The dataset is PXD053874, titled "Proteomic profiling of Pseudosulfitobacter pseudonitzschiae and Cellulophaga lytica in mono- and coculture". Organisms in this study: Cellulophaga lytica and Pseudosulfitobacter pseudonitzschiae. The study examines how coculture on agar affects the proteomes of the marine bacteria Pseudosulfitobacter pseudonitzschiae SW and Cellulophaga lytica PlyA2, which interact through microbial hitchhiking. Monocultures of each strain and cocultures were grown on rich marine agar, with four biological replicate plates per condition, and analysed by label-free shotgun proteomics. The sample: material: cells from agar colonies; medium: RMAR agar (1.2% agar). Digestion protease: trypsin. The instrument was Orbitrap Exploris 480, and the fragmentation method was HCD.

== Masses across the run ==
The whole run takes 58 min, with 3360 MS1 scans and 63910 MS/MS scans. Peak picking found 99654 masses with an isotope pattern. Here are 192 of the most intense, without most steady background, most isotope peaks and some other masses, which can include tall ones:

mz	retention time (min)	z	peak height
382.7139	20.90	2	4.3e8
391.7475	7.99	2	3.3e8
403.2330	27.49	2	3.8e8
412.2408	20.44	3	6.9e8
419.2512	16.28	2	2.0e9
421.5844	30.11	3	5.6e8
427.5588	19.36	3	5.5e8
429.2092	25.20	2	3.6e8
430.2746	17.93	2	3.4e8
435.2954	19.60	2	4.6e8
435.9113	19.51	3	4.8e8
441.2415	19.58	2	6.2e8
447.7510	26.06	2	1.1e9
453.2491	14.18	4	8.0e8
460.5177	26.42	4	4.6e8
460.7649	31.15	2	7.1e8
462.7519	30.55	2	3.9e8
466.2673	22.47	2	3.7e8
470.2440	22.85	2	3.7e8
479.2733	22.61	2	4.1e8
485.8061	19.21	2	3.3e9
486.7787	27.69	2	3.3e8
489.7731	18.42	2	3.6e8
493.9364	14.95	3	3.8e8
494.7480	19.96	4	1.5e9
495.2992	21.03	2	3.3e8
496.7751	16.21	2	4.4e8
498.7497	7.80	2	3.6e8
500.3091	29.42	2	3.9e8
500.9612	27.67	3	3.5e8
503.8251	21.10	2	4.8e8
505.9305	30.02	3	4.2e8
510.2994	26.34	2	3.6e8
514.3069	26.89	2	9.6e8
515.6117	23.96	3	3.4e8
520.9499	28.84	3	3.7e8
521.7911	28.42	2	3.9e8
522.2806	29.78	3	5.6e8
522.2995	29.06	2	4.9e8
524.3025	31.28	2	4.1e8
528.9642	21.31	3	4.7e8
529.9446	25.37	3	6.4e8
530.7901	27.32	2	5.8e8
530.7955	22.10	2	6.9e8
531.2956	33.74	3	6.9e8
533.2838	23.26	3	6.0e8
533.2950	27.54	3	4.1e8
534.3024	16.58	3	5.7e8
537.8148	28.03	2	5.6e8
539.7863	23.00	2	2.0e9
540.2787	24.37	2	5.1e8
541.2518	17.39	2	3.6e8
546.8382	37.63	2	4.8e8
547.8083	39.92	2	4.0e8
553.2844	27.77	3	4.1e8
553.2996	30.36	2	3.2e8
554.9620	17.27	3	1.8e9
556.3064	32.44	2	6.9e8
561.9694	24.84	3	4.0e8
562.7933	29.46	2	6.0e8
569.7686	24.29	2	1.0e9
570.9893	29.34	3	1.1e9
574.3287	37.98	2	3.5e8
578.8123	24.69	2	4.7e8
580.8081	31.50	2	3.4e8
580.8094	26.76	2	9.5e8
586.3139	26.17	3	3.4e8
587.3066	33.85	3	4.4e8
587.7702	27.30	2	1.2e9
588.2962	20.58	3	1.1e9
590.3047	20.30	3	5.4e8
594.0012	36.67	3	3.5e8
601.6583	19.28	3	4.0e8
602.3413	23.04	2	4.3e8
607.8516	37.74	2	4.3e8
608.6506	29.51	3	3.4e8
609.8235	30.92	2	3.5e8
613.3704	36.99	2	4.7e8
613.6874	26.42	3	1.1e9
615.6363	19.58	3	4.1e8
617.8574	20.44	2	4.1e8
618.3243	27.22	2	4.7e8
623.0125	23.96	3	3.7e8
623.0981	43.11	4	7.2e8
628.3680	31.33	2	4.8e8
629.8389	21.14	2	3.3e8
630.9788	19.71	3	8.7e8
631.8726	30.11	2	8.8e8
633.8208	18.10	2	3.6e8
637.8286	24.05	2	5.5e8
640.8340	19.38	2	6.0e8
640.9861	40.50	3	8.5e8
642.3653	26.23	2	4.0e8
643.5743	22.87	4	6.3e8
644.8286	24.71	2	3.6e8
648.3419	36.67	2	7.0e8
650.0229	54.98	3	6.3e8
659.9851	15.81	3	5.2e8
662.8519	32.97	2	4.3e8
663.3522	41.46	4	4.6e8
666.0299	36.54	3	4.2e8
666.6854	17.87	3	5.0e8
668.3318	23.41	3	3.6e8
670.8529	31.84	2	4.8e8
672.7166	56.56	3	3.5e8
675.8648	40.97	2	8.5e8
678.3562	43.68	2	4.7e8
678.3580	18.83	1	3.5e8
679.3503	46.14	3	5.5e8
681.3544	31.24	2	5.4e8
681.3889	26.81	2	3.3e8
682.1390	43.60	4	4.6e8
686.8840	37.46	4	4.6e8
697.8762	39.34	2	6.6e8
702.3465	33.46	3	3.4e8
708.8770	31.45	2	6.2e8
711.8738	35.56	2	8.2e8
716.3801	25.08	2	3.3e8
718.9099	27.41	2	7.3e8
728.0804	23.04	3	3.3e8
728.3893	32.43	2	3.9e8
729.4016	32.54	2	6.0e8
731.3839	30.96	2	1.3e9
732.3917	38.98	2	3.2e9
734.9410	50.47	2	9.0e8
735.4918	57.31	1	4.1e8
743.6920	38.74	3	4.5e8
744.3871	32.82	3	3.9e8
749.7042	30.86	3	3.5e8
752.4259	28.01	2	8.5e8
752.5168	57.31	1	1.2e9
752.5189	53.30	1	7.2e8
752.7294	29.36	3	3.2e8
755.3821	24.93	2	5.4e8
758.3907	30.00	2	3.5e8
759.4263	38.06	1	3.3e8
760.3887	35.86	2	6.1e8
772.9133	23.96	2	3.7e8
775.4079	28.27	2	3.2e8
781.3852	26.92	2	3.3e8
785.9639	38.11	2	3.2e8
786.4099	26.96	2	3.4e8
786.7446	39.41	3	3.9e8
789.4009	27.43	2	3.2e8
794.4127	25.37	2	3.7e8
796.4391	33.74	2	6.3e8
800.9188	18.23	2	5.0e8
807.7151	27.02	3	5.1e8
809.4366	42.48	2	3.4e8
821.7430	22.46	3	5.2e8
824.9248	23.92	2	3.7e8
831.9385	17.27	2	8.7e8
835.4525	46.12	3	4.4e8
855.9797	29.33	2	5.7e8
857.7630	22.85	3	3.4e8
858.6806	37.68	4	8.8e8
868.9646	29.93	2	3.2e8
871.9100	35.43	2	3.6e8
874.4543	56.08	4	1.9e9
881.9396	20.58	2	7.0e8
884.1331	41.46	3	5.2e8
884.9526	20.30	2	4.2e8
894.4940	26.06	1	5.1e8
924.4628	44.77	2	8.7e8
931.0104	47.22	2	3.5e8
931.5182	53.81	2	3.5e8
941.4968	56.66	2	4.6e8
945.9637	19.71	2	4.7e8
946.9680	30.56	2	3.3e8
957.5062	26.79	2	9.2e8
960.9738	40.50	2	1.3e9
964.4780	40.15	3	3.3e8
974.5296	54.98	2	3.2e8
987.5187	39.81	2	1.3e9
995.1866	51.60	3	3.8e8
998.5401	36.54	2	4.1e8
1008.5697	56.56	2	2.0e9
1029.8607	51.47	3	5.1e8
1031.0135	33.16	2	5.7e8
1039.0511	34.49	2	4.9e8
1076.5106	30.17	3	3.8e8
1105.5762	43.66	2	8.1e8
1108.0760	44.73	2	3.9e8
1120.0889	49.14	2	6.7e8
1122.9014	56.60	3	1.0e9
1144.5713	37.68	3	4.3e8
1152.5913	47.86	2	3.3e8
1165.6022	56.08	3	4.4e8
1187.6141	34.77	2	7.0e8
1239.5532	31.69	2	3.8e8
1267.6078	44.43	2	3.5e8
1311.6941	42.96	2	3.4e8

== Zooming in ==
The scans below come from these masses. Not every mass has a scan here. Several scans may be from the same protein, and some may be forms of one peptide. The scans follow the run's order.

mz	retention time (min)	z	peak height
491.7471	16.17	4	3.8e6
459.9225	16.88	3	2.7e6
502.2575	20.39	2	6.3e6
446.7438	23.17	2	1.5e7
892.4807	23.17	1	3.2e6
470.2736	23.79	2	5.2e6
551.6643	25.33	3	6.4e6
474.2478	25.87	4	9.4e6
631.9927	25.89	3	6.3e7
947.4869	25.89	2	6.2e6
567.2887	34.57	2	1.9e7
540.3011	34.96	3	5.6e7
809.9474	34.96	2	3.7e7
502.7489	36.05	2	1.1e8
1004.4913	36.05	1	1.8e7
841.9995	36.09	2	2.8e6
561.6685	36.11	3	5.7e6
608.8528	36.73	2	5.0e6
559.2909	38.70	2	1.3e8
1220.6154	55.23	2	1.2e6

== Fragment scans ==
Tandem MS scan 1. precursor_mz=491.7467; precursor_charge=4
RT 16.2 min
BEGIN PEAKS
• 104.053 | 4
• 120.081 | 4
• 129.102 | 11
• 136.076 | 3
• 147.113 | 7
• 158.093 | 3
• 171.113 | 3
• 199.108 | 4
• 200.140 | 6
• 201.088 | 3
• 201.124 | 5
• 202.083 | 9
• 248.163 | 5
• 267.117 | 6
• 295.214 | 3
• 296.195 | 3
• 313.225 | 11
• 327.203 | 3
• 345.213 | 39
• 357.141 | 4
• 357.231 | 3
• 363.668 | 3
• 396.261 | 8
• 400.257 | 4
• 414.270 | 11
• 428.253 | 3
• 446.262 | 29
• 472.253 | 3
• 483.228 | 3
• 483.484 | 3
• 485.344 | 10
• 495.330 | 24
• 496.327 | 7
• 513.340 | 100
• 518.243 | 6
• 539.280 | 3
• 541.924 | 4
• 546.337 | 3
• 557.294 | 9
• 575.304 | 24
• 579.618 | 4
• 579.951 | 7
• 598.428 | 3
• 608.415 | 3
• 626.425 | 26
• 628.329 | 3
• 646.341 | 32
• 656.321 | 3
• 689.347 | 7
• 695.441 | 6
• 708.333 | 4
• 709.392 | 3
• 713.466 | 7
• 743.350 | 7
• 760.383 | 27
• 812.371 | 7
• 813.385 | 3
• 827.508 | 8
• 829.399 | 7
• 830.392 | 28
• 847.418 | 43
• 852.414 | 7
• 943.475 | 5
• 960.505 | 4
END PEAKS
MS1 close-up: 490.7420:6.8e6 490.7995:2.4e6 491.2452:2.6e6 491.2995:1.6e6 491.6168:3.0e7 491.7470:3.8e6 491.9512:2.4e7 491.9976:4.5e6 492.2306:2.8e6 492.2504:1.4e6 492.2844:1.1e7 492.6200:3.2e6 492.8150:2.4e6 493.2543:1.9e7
Assignments: 546.337 y4, 709.392 y5 +Y, 472.253 y7++ +SF, 708.333 y11++, 518.243 y12+++ +H, 812.371 y13++ +A, 541.924 y13+++, 579.618 y14+++ +L, 158.093 y1-NH3, 646.341 b6-NH3, 760.383 b7-H2O, 200.140 a2, 313.225 a3, 120.081 imm F, 136.076 imm Y, 579.951 y14+++ isotope
Match: NLLAHNDENSFYDKKR
Reliability: favoured, 65%
Protein: Uncharacterized protein (Celly_1135, F0RFL5), if the peptide is right
Probable second peptide in the scan: KAITVISNAETPTK (3+), giving 147.113 y1, 248.163 y2, 345.213 y3, 414.270 b4, 446.262 y4, 513.340 b5, 575.304 y5, 626.425 b6, 847.418 y8, 960.505 y9

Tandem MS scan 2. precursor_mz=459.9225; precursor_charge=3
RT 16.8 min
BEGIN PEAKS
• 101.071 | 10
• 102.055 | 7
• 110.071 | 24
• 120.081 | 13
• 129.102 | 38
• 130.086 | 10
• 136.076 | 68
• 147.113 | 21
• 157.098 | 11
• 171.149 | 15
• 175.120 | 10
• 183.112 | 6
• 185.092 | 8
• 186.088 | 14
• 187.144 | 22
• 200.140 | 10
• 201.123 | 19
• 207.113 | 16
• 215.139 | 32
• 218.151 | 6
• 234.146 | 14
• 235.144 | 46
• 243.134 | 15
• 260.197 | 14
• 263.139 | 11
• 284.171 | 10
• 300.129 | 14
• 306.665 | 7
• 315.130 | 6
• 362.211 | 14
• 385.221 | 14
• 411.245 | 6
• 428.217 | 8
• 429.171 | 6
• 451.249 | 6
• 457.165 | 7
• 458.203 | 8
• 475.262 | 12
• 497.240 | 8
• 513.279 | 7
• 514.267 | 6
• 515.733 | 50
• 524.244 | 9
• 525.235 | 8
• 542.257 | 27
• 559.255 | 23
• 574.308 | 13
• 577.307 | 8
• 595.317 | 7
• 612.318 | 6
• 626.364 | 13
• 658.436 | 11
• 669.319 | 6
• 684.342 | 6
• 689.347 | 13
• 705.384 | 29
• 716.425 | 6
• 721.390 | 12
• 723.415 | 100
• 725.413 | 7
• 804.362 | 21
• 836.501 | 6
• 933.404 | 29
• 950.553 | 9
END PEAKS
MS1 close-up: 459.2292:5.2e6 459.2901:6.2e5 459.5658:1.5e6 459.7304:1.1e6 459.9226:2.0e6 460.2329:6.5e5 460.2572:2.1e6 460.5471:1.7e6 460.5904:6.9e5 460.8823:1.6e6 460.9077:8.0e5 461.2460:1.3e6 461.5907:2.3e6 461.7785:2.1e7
Assignments: 147.113 y1 +K, 284.171 y2 +H, 385.221 y3 +T, 513.279 y4 +Q, 626.364 y5 +L, 723.415 y6 +P, 362.211 y6++, 836.501 y7 +L, 950.553 y8 +N, 243.134 b2 +IE, 428.217 b4 +GQ, 542.257 b5 +N, 129.102 y1-H2O, 130.086 y1-NH3, 524.244 b5-H2O, 525.235 b5-NH3, 215.139 a2, 514.267 a5, 300.129 int GQN, 315.130 int EGQ, 429.171 int EGQN, 577.307 int PLQTH, 101.071 imm Q, 102.055 imm E, 110.071 imm H
Match: IEGQNLPLQTHK
Reliability: secure, 99%
Protein: Homoserine kinase (thrB, F0RHG0)

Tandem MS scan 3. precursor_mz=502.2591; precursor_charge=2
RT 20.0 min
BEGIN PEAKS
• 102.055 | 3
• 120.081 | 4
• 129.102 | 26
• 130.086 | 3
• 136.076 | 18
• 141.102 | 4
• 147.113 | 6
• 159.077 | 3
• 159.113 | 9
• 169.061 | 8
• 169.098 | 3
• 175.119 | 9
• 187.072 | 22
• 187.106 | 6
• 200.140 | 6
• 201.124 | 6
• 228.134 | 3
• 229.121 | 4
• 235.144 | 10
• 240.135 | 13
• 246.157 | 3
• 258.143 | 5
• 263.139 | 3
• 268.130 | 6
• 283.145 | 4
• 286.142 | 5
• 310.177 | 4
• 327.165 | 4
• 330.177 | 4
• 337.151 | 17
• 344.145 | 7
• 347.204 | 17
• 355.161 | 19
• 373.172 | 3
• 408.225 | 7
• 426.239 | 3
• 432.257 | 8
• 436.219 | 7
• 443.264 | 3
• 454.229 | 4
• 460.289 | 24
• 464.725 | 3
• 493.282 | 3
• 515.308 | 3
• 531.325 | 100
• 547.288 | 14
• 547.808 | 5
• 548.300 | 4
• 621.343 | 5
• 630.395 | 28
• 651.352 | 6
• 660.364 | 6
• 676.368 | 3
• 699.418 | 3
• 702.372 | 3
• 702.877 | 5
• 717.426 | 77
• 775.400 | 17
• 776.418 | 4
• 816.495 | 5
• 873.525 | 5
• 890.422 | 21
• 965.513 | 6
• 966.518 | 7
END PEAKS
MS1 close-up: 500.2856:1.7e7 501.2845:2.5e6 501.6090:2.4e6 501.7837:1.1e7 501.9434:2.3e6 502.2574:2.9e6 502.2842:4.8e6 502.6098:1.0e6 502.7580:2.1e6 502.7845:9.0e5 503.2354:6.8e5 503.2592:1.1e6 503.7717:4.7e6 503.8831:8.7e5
Assignments: 175.119 y1 +R, 432.257 y4 +GIS, 547.288 y5 +D, 660.364 y6 +I, 775.400 y7 +D, 890.422 y8 +D, 229.121 b2 +ID, 344.145 b3 +D, 201.124 a2
Match: IDDIDGISR
Reliability: probable, 90%
Protein: Transcriptional regulator, AsnC family (Celly_2979, F0RCR4)
Probable second peptide in the scan: EGVSVAITAR (2+), giving 187.072 b2, 246.157 y2, 286.142 b3, 347.204 y3, 373.172 b4, 460.289 y4, 531.325 y5, 630.395 y6, 717.426 y7, 816.495 y8

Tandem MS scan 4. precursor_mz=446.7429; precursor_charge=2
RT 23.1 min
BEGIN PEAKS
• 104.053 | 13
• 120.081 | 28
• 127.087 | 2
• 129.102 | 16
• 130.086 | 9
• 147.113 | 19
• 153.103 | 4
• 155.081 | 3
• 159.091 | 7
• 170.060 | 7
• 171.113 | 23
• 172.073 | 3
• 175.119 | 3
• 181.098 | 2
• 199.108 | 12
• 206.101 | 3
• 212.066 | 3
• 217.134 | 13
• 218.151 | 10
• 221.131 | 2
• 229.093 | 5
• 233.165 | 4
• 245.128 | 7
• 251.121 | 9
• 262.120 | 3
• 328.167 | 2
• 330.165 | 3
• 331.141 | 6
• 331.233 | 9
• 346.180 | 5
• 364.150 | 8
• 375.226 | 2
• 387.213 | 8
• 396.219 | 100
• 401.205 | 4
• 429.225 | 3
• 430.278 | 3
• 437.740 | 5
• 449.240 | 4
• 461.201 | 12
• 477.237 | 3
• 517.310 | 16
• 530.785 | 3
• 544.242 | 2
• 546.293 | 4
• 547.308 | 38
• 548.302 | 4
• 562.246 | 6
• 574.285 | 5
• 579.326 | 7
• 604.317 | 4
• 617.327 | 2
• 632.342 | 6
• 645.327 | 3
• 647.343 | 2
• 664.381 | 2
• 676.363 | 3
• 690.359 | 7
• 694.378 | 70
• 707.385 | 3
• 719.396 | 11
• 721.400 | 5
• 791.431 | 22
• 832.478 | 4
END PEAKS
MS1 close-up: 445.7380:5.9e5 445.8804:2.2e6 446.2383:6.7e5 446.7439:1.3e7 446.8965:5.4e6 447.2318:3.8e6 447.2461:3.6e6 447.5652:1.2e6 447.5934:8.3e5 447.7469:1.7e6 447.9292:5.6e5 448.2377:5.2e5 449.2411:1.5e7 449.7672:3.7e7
Assignments: 147.113 y1 +K, 218.151 y2 +A, 331.233 y3 +I, 547.308 y5 +TD, 694.378 y6 +F, 791.431 y7 +P, 396.219 y7++, 199.108 b2 +TP, 346.180 b3 +F, 562.246 b5 +TD, 129.102 y1-H2O, 130.086 y1-NH3, 676.363 y6-H2O, 387.213 y7-H2O++, 181.098 b2-H2O, 328.167 b3-H2O, 544.242 b5-H2O, 171.113 a2, 437.740 prec-H2O++, 217.134 int PF-CO, 245.128 int PF, 330.165 int TDI, 364.150 int FTD, 401.205 int TDIA, 461.201 int PFTD, 477.237 int FTDI, 574.285 int PFTDI, 645.327 int PFTDIA, 120.081 imm F
Match: TPFTDIAK
Reliability: secure, 99%
Protein: Transcriptional regulator, AsnC family (Celly_2979, F0RCR4)

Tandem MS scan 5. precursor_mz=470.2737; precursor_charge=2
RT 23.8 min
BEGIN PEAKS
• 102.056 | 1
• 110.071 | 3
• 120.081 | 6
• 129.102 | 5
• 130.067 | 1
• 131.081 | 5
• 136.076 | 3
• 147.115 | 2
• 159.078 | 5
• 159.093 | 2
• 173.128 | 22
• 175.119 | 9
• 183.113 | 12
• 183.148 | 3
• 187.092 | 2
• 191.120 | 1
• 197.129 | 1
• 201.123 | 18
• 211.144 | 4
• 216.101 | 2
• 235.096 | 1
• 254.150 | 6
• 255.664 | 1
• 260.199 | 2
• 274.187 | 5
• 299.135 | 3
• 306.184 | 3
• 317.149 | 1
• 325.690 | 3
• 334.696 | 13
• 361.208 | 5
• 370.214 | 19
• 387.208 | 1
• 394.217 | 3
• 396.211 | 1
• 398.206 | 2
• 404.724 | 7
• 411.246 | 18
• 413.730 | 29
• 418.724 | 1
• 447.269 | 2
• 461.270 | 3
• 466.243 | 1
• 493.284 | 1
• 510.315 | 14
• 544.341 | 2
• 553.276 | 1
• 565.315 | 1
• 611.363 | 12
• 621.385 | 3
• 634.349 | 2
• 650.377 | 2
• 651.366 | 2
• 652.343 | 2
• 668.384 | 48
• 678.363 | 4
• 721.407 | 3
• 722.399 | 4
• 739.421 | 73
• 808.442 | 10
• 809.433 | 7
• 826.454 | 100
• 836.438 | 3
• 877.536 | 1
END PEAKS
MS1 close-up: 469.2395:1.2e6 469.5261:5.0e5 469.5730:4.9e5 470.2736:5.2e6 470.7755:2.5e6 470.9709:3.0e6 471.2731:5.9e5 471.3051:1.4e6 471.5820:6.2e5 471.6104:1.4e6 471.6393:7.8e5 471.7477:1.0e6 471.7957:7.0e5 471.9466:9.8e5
Assignments: 175.119 y1 +R, 274.187 y2 +V, 411.246 y3 +H, 510.315 y4 +V, 255.664 y4++, 611.363 y5 +T, 306.184 y5++, 668.384 y6 +G, 334.696 y6++, 739.421 y7 +A, 370.214 y7++, 826.454 y8 +S, 413.730 y8++, 201.123 b2 +IS, 394.217 y3-NH3, 493.284 y4-NH3, 650.377 y6-H2O, 325.690 y6-H2O++, 721.407 y7-H2O, 722.399 y7-NH3, 361.208 y7-H2O++, 808.442 y8-H2O, 809.433 y8-NH3, 404.724 y8-H2O++, 183.113 b2-H2O, 254.150 b3-H2O, 173.128 a2, 461.270 prec-H2O++, 131.081 int SA-CO, 159.078 int SA, 110.071 imm H
Match: ISAGTVHVR
Reliability: secure, 99%
Protein: Transcriptional regulator, AsnC family (Celly_2979, F0RCR4)

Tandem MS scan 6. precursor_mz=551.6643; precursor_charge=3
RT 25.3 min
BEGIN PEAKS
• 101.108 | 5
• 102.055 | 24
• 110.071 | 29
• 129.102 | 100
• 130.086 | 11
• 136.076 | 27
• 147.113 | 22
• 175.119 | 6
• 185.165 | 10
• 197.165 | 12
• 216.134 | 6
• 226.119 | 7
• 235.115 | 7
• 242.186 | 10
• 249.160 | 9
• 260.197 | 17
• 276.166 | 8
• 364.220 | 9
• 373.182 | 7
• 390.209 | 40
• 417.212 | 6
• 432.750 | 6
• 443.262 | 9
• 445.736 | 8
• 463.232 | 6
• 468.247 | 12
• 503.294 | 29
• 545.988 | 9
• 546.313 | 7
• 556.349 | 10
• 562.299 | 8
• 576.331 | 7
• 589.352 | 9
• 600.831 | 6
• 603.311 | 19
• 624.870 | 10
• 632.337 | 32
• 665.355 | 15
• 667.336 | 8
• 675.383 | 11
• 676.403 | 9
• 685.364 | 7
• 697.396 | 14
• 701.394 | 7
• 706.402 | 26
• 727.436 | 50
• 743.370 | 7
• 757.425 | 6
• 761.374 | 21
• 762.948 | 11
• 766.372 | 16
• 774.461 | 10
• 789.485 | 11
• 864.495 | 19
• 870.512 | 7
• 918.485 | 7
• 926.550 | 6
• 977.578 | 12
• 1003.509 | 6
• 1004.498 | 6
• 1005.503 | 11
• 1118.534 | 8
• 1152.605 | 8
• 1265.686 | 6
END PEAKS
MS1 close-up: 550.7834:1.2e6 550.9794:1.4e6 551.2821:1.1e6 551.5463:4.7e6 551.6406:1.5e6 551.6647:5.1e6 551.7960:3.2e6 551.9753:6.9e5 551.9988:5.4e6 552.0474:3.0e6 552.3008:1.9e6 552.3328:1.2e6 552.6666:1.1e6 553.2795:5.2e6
Assignments: 147.113 y1 +K, 260.197 y2 +I, 727.436 y6, 364.220 y6++, 864.495 y7 +H, 432.750 y7++, 977.578 y8 +I, 589.352 y10++ +TV, 624.870 y11++ +A, 706.402 y12++ +Y, 762.948 y13++ +L, 242.186 b2 +KL, 676.403 b6, 789.485 b7 +I, 926.550 b8 +H, 576.331 b10++ +PQ, 697.396 b12++ +IE, 129.102 y1-H2O, 130.086 y1-NH3, 503.294 b9-H2O++, 101.108 a1, 545.988 prec-NH3+++, 226.119 int PQ, 468.247 int PQIE, 102.055 imm E, 110.071 imm H, 136.076 imm Y
Match: KLYATVIHPQIEIK
Reliability: secure, 99%
Protein: Homoserine kinase (thrB, F0RHG0)
Probable second peptide in the scan: KLNSINSLSKDEIEEINTR (4+), giving 175.119 y1, 276.166 y2, 390.209 y3, 443.262 b4, 556.349 b5, 632.337 y5, 757.425 b7, 761.374 y6, 1003.509 y8, 1118.534 y9

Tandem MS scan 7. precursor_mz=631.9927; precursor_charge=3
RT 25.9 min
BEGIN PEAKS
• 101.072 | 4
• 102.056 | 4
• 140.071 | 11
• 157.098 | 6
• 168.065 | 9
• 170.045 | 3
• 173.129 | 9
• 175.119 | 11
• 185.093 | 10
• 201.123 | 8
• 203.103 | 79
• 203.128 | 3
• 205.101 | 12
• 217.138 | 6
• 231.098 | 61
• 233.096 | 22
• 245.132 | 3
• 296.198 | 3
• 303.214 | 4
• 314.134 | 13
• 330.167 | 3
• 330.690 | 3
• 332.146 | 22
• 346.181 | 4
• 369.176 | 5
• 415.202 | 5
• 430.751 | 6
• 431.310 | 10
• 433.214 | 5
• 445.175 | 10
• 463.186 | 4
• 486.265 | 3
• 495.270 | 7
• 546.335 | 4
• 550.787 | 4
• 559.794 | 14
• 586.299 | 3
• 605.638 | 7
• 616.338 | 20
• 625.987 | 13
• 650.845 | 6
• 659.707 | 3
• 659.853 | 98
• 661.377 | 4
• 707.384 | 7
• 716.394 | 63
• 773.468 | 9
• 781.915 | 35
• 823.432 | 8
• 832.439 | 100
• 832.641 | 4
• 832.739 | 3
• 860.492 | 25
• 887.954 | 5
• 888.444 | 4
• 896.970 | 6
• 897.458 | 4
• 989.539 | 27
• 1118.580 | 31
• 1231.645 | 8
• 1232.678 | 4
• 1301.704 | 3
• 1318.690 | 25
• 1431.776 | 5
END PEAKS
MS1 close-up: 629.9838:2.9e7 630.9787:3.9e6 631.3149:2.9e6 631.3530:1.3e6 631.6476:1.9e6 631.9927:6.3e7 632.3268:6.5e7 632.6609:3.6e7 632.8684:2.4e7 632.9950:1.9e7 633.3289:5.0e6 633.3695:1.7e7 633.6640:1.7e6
Assignments: 175.119 y1 +R, 303.214 y2 +K, 431.310 y3 +K, 546.335 y4 +D, 330.690 y5++ +N, 773.468 y6 +I, 860.492 y7 +S, 430.751 y7++, 989.539 y8 +E, 495.270 y8++, 1118.580 y9 +E, 559.794 y9++, 616.338 y10++ +L, 1318.690 y11 +S, 659.853 y11++, 1431.776 y12 +I, 716.394 y12++, 781.915 y13++ +M, 832.439 y14++ +T, 231.098 b2 +TE, 332.146 b3 +T, 463.186 b4 +M, 486.265 y8-H2O++, 550.787 y9-H2O++, 650.845 y11-H2O++, 707.384 y12-H2O++, 823.432 y14-H2O++, 887.954 y15-H2O++, 888.444 y15-NH3++, 314.134 b3-H2O, 445.175 b4-H2O, 203.103 a2, 625.987 prec-H2O+++, 173.129 int IS-CO, 201.123 int IS, 205.101 int TM-CO, 217.138 int MI-CO, 233.096 int TM, 245.132 int MI, 330.167 int SLE, 346.181 int TMI, 433.214 int TMIS, 102.056 imm E
Match: TETMISLEESINDKKR
Reliability: secure, 99%
Protein: Transcriptional regulator, AsnC family (Celly_2979, F0RCR4)

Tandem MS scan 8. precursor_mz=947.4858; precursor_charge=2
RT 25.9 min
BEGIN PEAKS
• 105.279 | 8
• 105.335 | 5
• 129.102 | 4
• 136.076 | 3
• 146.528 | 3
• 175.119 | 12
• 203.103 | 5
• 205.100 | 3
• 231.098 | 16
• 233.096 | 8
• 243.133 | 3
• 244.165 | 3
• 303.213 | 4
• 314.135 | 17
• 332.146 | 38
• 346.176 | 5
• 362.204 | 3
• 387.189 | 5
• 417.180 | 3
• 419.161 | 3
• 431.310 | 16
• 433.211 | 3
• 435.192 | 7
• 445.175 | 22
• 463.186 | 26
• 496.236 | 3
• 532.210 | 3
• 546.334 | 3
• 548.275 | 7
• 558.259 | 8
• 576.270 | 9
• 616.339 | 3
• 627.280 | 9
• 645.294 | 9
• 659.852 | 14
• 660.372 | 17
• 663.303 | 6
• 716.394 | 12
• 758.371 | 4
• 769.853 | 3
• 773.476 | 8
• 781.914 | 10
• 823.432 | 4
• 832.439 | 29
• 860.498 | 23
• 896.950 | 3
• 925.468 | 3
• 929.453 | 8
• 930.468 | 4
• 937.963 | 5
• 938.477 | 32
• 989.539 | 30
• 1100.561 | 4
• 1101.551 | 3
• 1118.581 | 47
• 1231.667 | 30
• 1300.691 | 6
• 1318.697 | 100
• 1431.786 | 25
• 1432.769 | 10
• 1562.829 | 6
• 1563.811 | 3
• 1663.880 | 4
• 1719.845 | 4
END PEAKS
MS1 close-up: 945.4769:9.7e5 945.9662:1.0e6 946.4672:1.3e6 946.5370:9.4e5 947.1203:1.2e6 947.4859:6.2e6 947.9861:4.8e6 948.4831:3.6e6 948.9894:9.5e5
Same neutral mass as scan 7, in a different charge state and at about the same time. The peaks in common include that scan's y9, y10++, y11, y11++, y12, y12++, y13++ and y14++.
Assignments: 175.119 y1 +R, 303.213 y2 +K, 431.310 y3 +K, 546.334 y4 +D, 860.498 y7 +SIN, 989.539 y8 +E, 1118.581 y9 +E, 1231.667 y10 +L, 616.339 y10++, 1318.697 y11 +S, 659.852 y11++, 1431.786 y12 +I, 716.394 y12++, 1562.829 y13 +M, 781.914 y13++, 1663.880 y14 +T, 832.439 y14++, 231.098 b2 +TE, 332.146 b3 +T, 463.186 b4 +M, 576.270 b5 +I, 663.303 b6 +S, 1719.845 b15, 1100.561 y9-H2O, 1101.551 y9-NH3, 1300.691 y11-H2O, 823.432 y14-H2O++, 314.135 b3-H2O, 445.175 b4-H2O, 558.259 b5-H2O, 645.294 b6-H2O, 758.371 b7-H2O, 203.103 a2, 435.192 a4, 548.275 a5, 938.477 prec-H2O++, 205.100 int TM-CO, 233.096 int TM, 243.133 int LE, 433.211 int TMIS
Match: TETMISLEESINDKKR
Reliability: secure, 99%
Protein: Transcriptional regulator, AsnC family (Celly_2979, F0RCR4)

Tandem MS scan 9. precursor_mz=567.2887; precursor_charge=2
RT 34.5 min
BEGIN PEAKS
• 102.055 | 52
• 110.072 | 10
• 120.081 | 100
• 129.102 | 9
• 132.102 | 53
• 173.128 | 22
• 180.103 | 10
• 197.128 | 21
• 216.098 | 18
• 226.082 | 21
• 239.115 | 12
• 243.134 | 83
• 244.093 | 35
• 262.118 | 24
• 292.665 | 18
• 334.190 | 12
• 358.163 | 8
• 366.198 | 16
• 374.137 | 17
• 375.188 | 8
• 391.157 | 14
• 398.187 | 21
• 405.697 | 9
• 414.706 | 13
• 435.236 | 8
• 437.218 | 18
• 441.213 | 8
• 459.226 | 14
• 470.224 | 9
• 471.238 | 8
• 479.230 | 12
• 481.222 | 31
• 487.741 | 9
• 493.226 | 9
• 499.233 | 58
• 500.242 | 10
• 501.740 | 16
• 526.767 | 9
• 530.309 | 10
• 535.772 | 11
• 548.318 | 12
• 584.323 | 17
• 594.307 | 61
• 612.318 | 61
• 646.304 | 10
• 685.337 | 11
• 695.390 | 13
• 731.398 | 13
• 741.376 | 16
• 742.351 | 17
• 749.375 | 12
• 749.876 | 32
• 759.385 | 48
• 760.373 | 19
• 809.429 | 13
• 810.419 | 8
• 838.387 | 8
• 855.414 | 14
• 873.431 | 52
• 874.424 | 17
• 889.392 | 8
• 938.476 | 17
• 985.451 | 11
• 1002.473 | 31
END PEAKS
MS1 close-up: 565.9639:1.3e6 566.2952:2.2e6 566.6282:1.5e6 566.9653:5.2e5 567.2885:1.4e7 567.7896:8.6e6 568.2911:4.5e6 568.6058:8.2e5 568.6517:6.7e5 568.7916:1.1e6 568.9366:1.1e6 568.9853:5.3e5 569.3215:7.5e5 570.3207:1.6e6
Assignments: 132.102 y1 +L, 375.188 y3 +NE, 398.187 b3 +LM[Oxidation]H, 499.233 b4 +T, 612.318 b5 +I, 759.385 b6 +F, 873.431 b7 +N, 437.218 b7++, 1002.473 b8 +E, 501.740 b8++, 243.134 y2-H2O, 358.163 y3-NH3, 197.128 b2-CH4SO, 334.190 b3-CH4SO, 435.236 b4-CH4SO, 481.222 b4-H2O, 548.318 b5-CH4SO, 594.307 b5-H2O, 695.390 b6-CH4SO, 741.376 b6-H2O, 809.429 b7-CH4SO, 855.414 b7-H2O, 938.476 b8-CH4SO, 985.451 b8-NH3, 493.226 b8-NH3++, 471.238 a4, 584.323 a5, 216.098 int NE-CO, 226.082 int NE-H2O, 239.115 int HT, 244.093 int NE, 262.118 int FN, 102.055 imm E, 110.072 imm H, 120.081 imm F
Match: LM[Oxidation]HTIFNEL
Reliability: secure, 99%
Protein: Transcriptional regulator, AsnC family (Celly_2979, F0RCR4)

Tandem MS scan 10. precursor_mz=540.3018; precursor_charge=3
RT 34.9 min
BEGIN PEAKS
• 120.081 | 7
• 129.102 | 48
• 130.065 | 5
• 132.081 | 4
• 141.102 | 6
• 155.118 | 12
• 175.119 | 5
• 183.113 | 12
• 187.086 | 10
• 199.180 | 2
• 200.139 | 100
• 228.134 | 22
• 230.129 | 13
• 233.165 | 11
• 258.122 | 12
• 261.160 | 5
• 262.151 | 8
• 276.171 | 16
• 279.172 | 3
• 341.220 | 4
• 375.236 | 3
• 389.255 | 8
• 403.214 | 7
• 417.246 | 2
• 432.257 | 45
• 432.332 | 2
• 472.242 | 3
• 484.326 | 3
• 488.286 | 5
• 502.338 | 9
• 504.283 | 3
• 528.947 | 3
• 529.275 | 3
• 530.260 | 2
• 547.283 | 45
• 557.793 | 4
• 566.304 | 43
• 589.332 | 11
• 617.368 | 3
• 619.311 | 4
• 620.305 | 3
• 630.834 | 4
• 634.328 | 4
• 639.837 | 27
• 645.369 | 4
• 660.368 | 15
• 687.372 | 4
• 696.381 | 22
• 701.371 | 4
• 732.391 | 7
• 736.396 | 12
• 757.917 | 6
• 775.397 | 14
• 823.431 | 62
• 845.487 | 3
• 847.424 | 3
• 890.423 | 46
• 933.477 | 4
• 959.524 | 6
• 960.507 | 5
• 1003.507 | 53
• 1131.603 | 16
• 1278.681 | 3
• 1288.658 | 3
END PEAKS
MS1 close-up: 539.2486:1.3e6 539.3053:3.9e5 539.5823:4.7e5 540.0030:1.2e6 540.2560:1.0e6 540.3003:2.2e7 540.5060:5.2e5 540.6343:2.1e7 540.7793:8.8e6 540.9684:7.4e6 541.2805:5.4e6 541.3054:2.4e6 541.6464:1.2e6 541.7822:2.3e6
Against scan 3, the neutral mass is about 615.38 Da heavier. Shared peaks include scan 3's y1, y4, y5, y6, y7 and y8. Moved by the same mass: scan 3's b3 to 959.524 (b8 here).
Assignments: 175.119 y1 +R, 262.151 y2 +S, 375.236 y3 +I, 432.257 y4 +G, 547.283 y5 +D, 660.368 y6 +I, 775.397 y7 +D, 890.423 y8 +D, 1003.507 y9 +I, 1131.603 y10 +K, 566.304 y10++, 1278.681 y11 +F, 639.837 y11++, 696.381 y12++ +I, 228.134 b2 +NI, 341.220 b3 +I, 488.286 b4 +F, 959.524 b8, 529.275 y5-H2O, 530.260 y5-NH3, 557.793 y10-NH3++, 630.834 y11-H2O++, 687.372 y12-H2O++, 200.139 a2, 233.165 int IF-CO, 261.160 int IF, 276.171 int FK, 389.255 int IFK, 472.242 int KIDD, 502.338 int IIFK, 504.283 int FKID, 120.081 imm F
Match: NIIFKIDDIDGISR
Reliability: secure, 99%
Protein: Transcriptional regulator, AsnC family (Celly_2979, F0RCR4)
Probable second peptide in the scan: AWSFTALER (2+), giving 258.122 b2, 417.246 y3, 589.332 y5, 736.396 y6, 823.431 y7

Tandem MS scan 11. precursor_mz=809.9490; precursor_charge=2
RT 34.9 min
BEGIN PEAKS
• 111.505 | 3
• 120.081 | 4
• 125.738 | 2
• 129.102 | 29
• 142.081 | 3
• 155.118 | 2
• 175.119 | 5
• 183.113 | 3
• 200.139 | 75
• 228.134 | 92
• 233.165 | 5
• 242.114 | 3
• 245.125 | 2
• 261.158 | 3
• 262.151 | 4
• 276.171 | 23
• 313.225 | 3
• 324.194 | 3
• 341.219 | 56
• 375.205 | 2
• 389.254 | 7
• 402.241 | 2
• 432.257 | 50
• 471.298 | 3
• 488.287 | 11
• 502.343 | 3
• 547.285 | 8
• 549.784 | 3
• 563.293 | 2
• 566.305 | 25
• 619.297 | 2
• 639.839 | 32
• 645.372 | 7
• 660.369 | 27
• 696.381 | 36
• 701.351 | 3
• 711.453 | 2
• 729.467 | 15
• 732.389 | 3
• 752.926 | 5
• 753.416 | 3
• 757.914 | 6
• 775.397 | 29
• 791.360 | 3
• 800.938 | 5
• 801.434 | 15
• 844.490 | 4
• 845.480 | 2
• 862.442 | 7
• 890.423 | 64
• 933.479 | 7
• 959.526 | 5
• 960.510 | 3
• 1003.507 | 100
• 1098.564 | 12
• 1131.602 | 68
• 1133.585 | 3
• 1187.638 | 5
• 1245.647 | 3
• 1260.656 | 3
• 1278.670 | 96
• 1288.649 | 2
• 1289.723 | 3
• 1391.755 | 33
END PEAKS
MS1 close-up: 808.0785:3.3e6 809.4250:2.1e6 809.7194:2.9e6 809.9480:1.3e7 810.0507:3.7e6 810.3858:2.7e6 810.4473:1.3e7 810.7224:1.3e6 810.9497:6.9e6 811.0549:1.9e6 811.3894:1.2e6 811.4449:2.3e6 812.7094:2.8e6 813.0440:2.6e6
Same neutral mass as scan 10, at another charge and at about the same time. The peaks in common include that scan's y7, y8, y9, y10, y10++, y11, y11++ and y12++.
Assignments: 175.119 y1 +R, 262.151 y2 +S, 432.257 y4 +GI, 547.285 y5 +D, 660.369 y6 +I, 775.397 y7 +D, 890.423 y8 +D, 1003.507 y9 +I, 1131.602 y10 +K, 566.305 y10++, 1278.670 y11 +F, 639.839 y11++, 1391.755 y12 +I, 696.381 y12++, 752.926 y13++ +I, 228.134 b2 +NI, 341.219 b3 +I, 488.287 b4 +F, 729.467 b6 +KI, 844.490 b7 +D, 959.526 b8 +D, 1187.638 b10 +ID, 245.125 y2-NH3, 1260.656 y11-H2O, 324.194 b3-NH3, 711.453 b6-H2O, 200.139 a2, 313.225 a3, 800.938 prec-H2O++, 801.434 prec-NH3++, 233.165 int IF-CO, 261.158 int IF, 276.171 int FK, 389.254 int IFK, 502.343 int IIFK, 120.081 imm F
Match: NIIFKIDDIDGISR
Reliability: secure, 99%
Protein: Transcriptional regulator, AsnC family (Celly_2979, F0RCR4)

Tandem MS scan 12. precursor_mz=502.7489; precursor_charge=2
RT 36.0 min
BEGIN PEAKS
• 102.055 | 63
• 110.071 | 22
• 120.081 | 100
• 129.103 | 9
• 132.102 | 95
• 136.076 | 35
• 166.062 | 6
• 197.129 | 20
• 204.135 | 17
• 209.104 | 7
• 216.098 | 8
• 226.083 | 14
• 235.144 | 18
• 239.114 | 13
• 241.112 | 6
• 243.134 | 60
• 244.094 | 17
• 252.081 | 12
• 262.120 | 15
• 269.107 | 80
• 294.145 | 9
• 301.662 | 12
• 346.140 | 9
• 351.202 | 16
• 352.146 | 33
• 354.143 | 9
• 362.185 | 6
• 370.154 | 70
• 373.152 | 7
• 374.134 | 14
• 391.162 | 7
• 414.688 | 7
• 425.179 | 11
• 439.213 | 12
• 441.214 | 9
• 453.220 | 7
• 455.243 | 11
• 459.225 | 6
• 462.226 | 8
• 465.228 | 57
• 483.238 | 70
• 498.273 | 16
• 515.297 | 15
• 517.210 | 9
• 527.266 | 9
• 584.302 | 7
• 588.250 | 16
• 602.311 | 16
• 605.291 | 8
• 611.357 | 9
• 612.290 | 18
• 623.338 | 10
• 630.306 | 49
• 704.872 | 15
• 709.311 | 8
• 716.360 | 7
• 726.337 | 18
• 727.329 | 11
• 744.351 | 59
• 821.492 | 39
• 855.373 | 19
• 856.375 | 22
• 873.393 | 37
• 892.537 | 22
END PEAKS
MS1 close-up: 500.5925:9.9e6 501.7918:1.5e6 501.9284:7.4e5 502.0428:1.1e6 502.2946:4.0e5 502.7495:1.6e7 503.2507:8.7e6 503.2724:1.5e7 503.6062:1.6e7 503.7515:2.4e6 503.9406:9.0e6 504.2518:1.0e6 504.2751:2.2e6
Relative to scan 9, this peptide measures about 129.08 Da lighter. Recurring here: that scan's y1. Shifted by that mass: scan 9's b3 to 269.107 (b2 here), b4 to 370.154 (b3 here), b5 to 483.238 (b4 here), b6 to 630.306 (b5 here), b7 to 744.351 (b6 here).
Assignments: 132.102 y1 +L, 269.107 b2 +MH, 370.154 b3 +T, 483.238 b4 +I, 630.306 b5 +F, 744.351 b6 +N, 873.393 b7 +E, 243.134 y2-H2O, 352.146 b3-H2O, 465.228 b4-H2O, 726.337 b6-H2O, 727.329 b6-NH3, 241.112 a2, 455.243 a4, 602.311 a5, 716.360 a6, 216.098 int NE-CO, 226.083 int NE-H2O, 239.114 int HT, 244.094 int NE, 262.120 int FN, 373.152 int FNE-H2O, 391.162 int FNE, 102.055 imm E, 110.071 imm H, 120.081 imm F
Match: MHTIFNEL
Reliability: secure, 99%
Protein: Transcriptional regulator, AsnC family (Celly_2979, F0RCR4)

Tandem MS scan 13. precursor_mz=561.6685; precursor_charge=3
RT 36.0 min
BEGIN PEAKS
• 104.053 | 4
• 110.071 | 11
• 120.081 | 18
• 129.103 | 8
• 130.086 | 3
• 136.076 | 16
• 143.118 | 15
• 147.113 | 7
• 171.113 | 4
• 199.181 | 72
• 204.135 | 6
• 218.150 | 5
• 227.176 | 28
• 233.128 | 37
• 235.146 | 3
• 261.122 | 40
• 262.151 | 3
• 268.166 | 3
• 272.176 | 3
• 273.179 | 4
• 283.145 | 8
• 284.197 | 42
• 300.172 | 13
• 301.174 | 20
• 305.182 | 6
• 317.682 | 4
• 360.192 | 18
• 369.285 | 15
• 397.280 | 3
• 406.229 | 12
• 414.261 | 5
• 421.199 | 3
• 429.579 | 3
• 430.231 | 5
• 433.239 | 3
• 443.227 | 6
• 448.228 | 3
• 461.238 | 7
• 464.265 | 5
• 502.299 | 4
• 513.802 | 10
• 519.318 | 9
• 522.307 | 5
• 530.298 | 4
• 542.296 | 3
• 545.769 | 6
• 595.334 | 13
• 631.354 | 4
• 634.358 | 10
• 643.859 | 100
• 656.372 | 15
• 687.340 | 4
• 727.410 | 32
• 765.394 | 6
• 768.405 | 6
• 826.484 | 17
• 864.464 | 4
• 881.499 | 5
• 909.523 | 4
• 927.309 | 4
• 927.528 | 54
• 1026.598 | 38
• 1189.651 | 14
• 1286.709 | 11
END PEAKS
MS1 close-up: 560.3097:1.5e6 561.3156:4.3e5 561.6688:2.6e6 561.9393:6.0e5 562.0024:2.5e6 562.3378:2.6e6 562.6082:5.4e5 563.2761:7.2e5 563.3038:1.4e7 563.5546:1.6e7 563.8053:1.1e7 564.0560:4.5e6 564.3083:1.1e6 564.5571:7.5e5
Assignments: 147.113 y1 +K, 204.135 y2 +G, 305.182 y3 +T, 406.229 y4 +T, 519.318 y5 +I, 656.372 y6 +H, 727.410 y7 +A, 826.484 y8 +V, 927.528 y9 +T, 464.265 y9++, 1026.598 y10 +V, 513.802 y10++, 1189.651 y11 +Y, 595.334 y11++, 1286.709 y12 +P, 643.859 y12++, 227.176 b2 +LI, 284.197 b3 +G, 397.280 b4 +I, 129.103 y1-H2O, 130.086 y1-NH3, 909.523 y9-H2O, 199.181 a2, 369.285 a4, 143.118 int IG-CO, 171.113 int IG, 233.128 int PY-CO, 261.122 int PY, 268.166 int GIP, 360.192 int PYV, 461.238 int PYVT, 110.071 imm H, 136.076 imm Y
Match: LIGIPYVTVAHITTGK
Reliability: secure, 99%
Protein: Transcriptional regulator, AsnC family (Celly_2979, F0RCR4)

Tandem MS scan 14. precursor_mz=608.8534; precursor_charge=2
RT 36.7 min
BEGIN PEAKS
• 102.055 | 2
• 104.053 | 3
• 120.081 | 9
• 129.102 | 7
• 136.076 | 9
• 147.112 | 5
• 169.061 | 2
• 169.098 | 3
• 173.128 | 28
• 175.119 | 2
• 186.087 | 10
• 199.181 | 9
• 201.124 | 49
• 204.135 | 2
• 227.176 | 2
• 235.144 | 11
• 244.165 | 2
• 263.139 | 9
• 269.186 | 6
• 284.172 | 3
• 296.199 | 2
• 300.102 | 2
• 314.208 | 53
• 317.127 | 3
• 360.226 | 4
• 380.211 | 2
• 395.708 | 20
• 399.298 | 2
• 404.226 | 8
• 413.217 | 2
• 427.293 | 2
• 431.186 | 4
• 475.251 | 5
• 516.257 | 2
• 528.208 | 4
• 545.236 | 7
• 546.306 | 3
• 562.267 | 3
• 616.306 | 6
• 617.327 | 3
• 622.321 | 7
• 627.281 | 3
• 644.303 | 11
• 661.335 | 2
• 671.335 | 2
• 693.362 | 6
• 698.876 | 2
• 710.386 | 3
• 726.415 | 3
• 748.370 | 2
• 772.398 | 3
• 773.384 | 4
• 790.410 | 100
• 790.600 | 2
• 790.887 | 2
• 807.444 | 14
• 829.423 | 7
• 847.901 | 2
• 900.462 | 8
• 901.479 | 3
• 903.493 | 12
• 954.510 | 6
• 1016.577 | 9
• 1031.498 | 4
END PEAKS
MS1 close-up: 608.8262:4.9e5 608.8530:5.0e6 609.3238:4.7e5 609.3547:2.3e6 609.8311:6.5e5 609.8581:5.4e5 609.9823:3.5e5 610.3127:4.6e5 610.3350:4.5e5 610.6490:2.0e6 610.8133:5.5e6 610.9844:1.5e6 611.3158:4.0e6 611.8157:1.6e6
Assignments: 147.112 y1 +K, 360.226 y3 +NV, 475.251 y4 +D, 622.321 y5 +F, 693.362 y6 +A, 790.410 y7 +P, 395.708 y7++, 903.493 y8 +I, 1016.577 y9 +L, 201.124 b2 +SI, 314.208 b3 +L, 427.293 b4 +I, 129.102 y1-H2O, 772.398 y7-H2O, 773.384 y7-NH3, 296.199 b3-H2O, 173.128 a2, 399.298 a4, 169.098 int PA, 199.181 int IL-CO, 227.176 int IL, 545.236 int PAFDN, 644.303 int PAFDNV, 120.081 imm F
Match: SILIPAFDNVK
Reliability: secure, 99%
Protein: Homoserine kinase (thrB, F0RHG0)

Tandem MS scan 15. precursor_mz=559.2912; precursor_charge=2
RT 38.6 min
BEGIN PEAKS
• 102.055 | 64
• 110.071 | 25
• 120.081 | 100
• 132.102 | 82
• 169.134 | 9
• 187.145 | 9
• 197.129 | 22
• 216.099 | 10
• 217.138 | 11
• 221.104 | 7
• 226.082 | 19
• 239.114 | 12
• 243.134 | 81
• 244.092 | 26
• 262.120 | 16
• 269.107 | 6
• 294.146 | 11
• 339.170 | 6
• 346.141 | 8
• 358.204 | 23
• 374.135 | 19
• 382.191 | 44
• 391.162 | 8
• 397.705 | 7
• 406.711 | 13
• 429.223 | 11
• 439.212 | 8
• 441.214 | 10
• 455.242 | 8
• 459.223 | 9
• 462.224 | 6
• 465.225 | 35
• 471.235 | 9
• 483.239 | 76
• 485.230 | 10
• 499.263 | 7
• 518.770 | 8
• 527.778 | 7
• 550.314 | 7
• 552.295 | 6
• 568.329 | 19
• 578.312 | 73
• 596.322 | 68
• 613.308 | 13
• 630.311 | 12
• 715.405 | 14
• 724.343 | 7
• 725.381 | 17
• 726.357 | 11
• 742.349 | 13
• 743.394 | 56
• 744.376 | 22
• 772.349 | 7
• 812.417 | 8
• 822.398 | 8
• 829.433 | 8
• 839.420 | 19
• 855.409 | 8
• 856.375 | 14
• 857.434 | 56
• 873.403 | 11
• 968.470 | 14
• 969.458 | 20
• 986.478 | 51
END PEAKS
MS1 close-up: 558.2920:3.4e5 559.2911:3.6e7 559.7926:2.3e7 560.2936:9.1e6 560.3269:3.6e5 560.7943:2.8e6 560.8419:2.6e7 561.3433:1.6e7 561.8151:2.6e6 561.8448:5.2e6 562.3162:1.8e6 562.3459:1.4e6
Relative to scan 9, this peptide measures about 15.99 Da lighter. Shared peaks include scan 9's y1. Shifted by that mass: scan 9's b3 to 382.191, b4 to 483.239, b5 to 596.322, b6 to 743.394, b7 to 857.434.
Assignments: 132.102 y1 +L, 382.191 b3 +LMH, 483.239 b4 +T, 596.322 b5 +I, 743.394 b6 +F, 857.434 b7 +N, 429.223 b7++, 986.478 b8 +E, 243.134 y2-H2O, 465.225 b4-H2O, 578.312 b5-H2O, 725.381 b6-H2O, 839.420 b7-H2O, 968.470 b8-H2O, 969.458 b8-NH3, 485.230 b8-NH3++, 217.138 a2, 455.242 a4, 568.329 a5, 216.099 int NE-CO, 221.104 int HT-H2O, 226.082 int NE-H2O, 239.114 int HT, 244.092 int NE, 262.120 int FN, 269.107 int MH, 391.162 int FNE, 102.055 imm E, 110.071 imm H, 120.081 imm F
Match: LMHTIFNEL
Reliability: secure, 99%
Protein: Transcriptional regulator, AsnC family (Celly_2979, F0RCR4)

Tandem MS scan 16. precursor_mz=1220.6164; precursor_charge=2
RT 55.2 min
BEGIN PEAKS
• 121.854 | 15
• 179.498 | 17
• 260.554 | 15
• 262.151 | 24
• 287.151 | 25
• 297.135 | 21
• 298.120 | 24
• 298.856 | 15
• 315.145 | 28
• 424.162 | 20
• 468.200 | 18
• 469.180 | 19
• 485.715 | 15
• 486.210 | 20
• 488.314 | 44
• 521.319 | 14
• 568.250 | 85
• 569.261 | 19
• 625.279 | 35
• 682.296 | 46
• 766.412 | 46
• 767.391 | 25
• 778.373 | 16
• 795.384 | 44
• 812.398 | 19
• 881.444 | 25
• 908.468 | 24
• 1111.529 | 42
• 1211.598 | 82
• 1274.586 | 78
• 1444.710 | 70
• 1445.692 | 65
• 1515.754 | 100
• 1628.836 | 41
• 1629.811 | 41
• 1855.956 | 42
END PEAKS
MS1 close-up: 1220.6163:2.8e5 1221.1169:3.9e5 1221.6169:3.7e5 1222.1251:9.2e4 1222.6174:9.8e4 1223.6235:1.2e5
Assignments: 262.151 y2 +SR, 488.314 y4 +LI, 766.412 y6 +YD, 881.444 y7 +D, 1111.529 y9 +TE, 1274.586 y10 +Y, 1444.710 y12 +GL, 1515.754 y13 +A, 1628.836 y14 +I, 1855.956 y17 +GGL, 315.145 b2 +QW, 486.210 b4 +GN, 812.398 b8, 297.135 b2-H2O, 298.120 b2-NH3, 468.200 b4-H2O, 469.180 b4-NH3, 568.250 b5-NH3, 625.279 b6-NH3, 682.296 b7-NH3, 795.384 b8-NH3, 908.468 b9-NH3, 287.151 a2, 1211.598 prec-H2O++
Match: QWGNVGGLIAGLYTEDYDLISR
Reliability: secure, 99%
Protein: Homoserine kinase (thrB, F0RHG0)

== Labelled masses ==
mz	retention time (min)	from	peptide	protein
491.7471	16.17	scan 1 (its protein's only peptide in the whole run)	NLLAHNDENSFYDKKR (uncertain)	Uncharacterized protein (F0RFL5), if the peptide is right (rests on one peptide)
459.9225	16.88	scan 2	IEGQNLPLQTHK	thrB
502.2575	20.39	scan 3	IDDIDGISR	Transcriptional regulator, AsnC family (F0RCR4)
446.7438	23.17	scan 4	TPFTDIAK	Transcriptional regulator, AsnC family (F0RCR4)
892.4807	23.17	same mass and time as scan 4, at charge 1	TPFTDIAK	Transcriptional regulator, AsnC family (F0RCR4)
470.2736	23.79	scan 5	ISAGTVHVR	Transcriptional regulator, AsnC family (F0RCR4)
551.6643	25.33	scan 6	KLYATVIHPQIEIK	thrB
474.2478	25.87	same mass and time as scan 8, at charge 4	TETMISLEESINDKKR	Transcriptional regulator, AsnC family (F0RCR4)
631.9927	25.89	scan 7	TETMISLEESINDKKR	Transcriptional regulator, AsnC family (F0RCR4)
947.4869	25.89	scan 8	TETMISLEESINDKKR	Transcriptional regulator, AsnC family (F0RCR4)
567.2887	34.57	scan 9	LM[Oxidation]HTIFNEL	Transcriptional regulator, AsnC family (F0RCR4)
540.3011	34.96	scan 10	NIIFKIDDIDGISR	Transcriptional regulator, AsnC family (F0RCR4)
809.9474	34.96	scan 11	NIIFKIDDIDGISR	Transcriptional regulator, AsnC family (F0RCR4)
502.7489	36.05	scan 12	MHTIFNEL	Transcriptional regulator, AsnC family (F0RCR4)
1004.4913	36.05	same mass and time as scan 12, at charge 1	MHTIFNEL	Transcriptional regulator, AsnC family (F0RCR4)
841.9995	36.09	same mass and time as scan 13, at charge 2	LIGIPYVTVAHITTGK	Transcriptional regulator, AsnC family (F0RCR4)
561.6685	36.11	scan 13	LIGIPYVTVAHITTGK	Transcriptional regulator, AsnC family (F0RCR4)
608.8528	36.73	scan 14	SILIPAFDNVK	thrB
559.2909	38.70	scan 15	LMHTIFNEL	Transcriptional regulator, AsnC family (F0RCR4)
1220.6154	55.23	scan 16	QWGNVGGLIAGLYTEDYDLISR	thrB

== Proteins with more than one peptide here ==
- Scans 2, 6, 14 and 16: 4 peptides of Homoserine kinase (thrB, F0RHG0). These scans cover residues 49-60, 168-181, 201-222 and 234-244 of its 308 residues.
- Scans 3, 4, 5, 7, 8, 9, 10, 11, 12, 13 and 15: 8 peptides of Transcriptional regulator, AsnC family (Celly_2979, F0RCR4). These scans cover residues 23-30, 34-42, 89-104 and 121-159 of its 159 residues.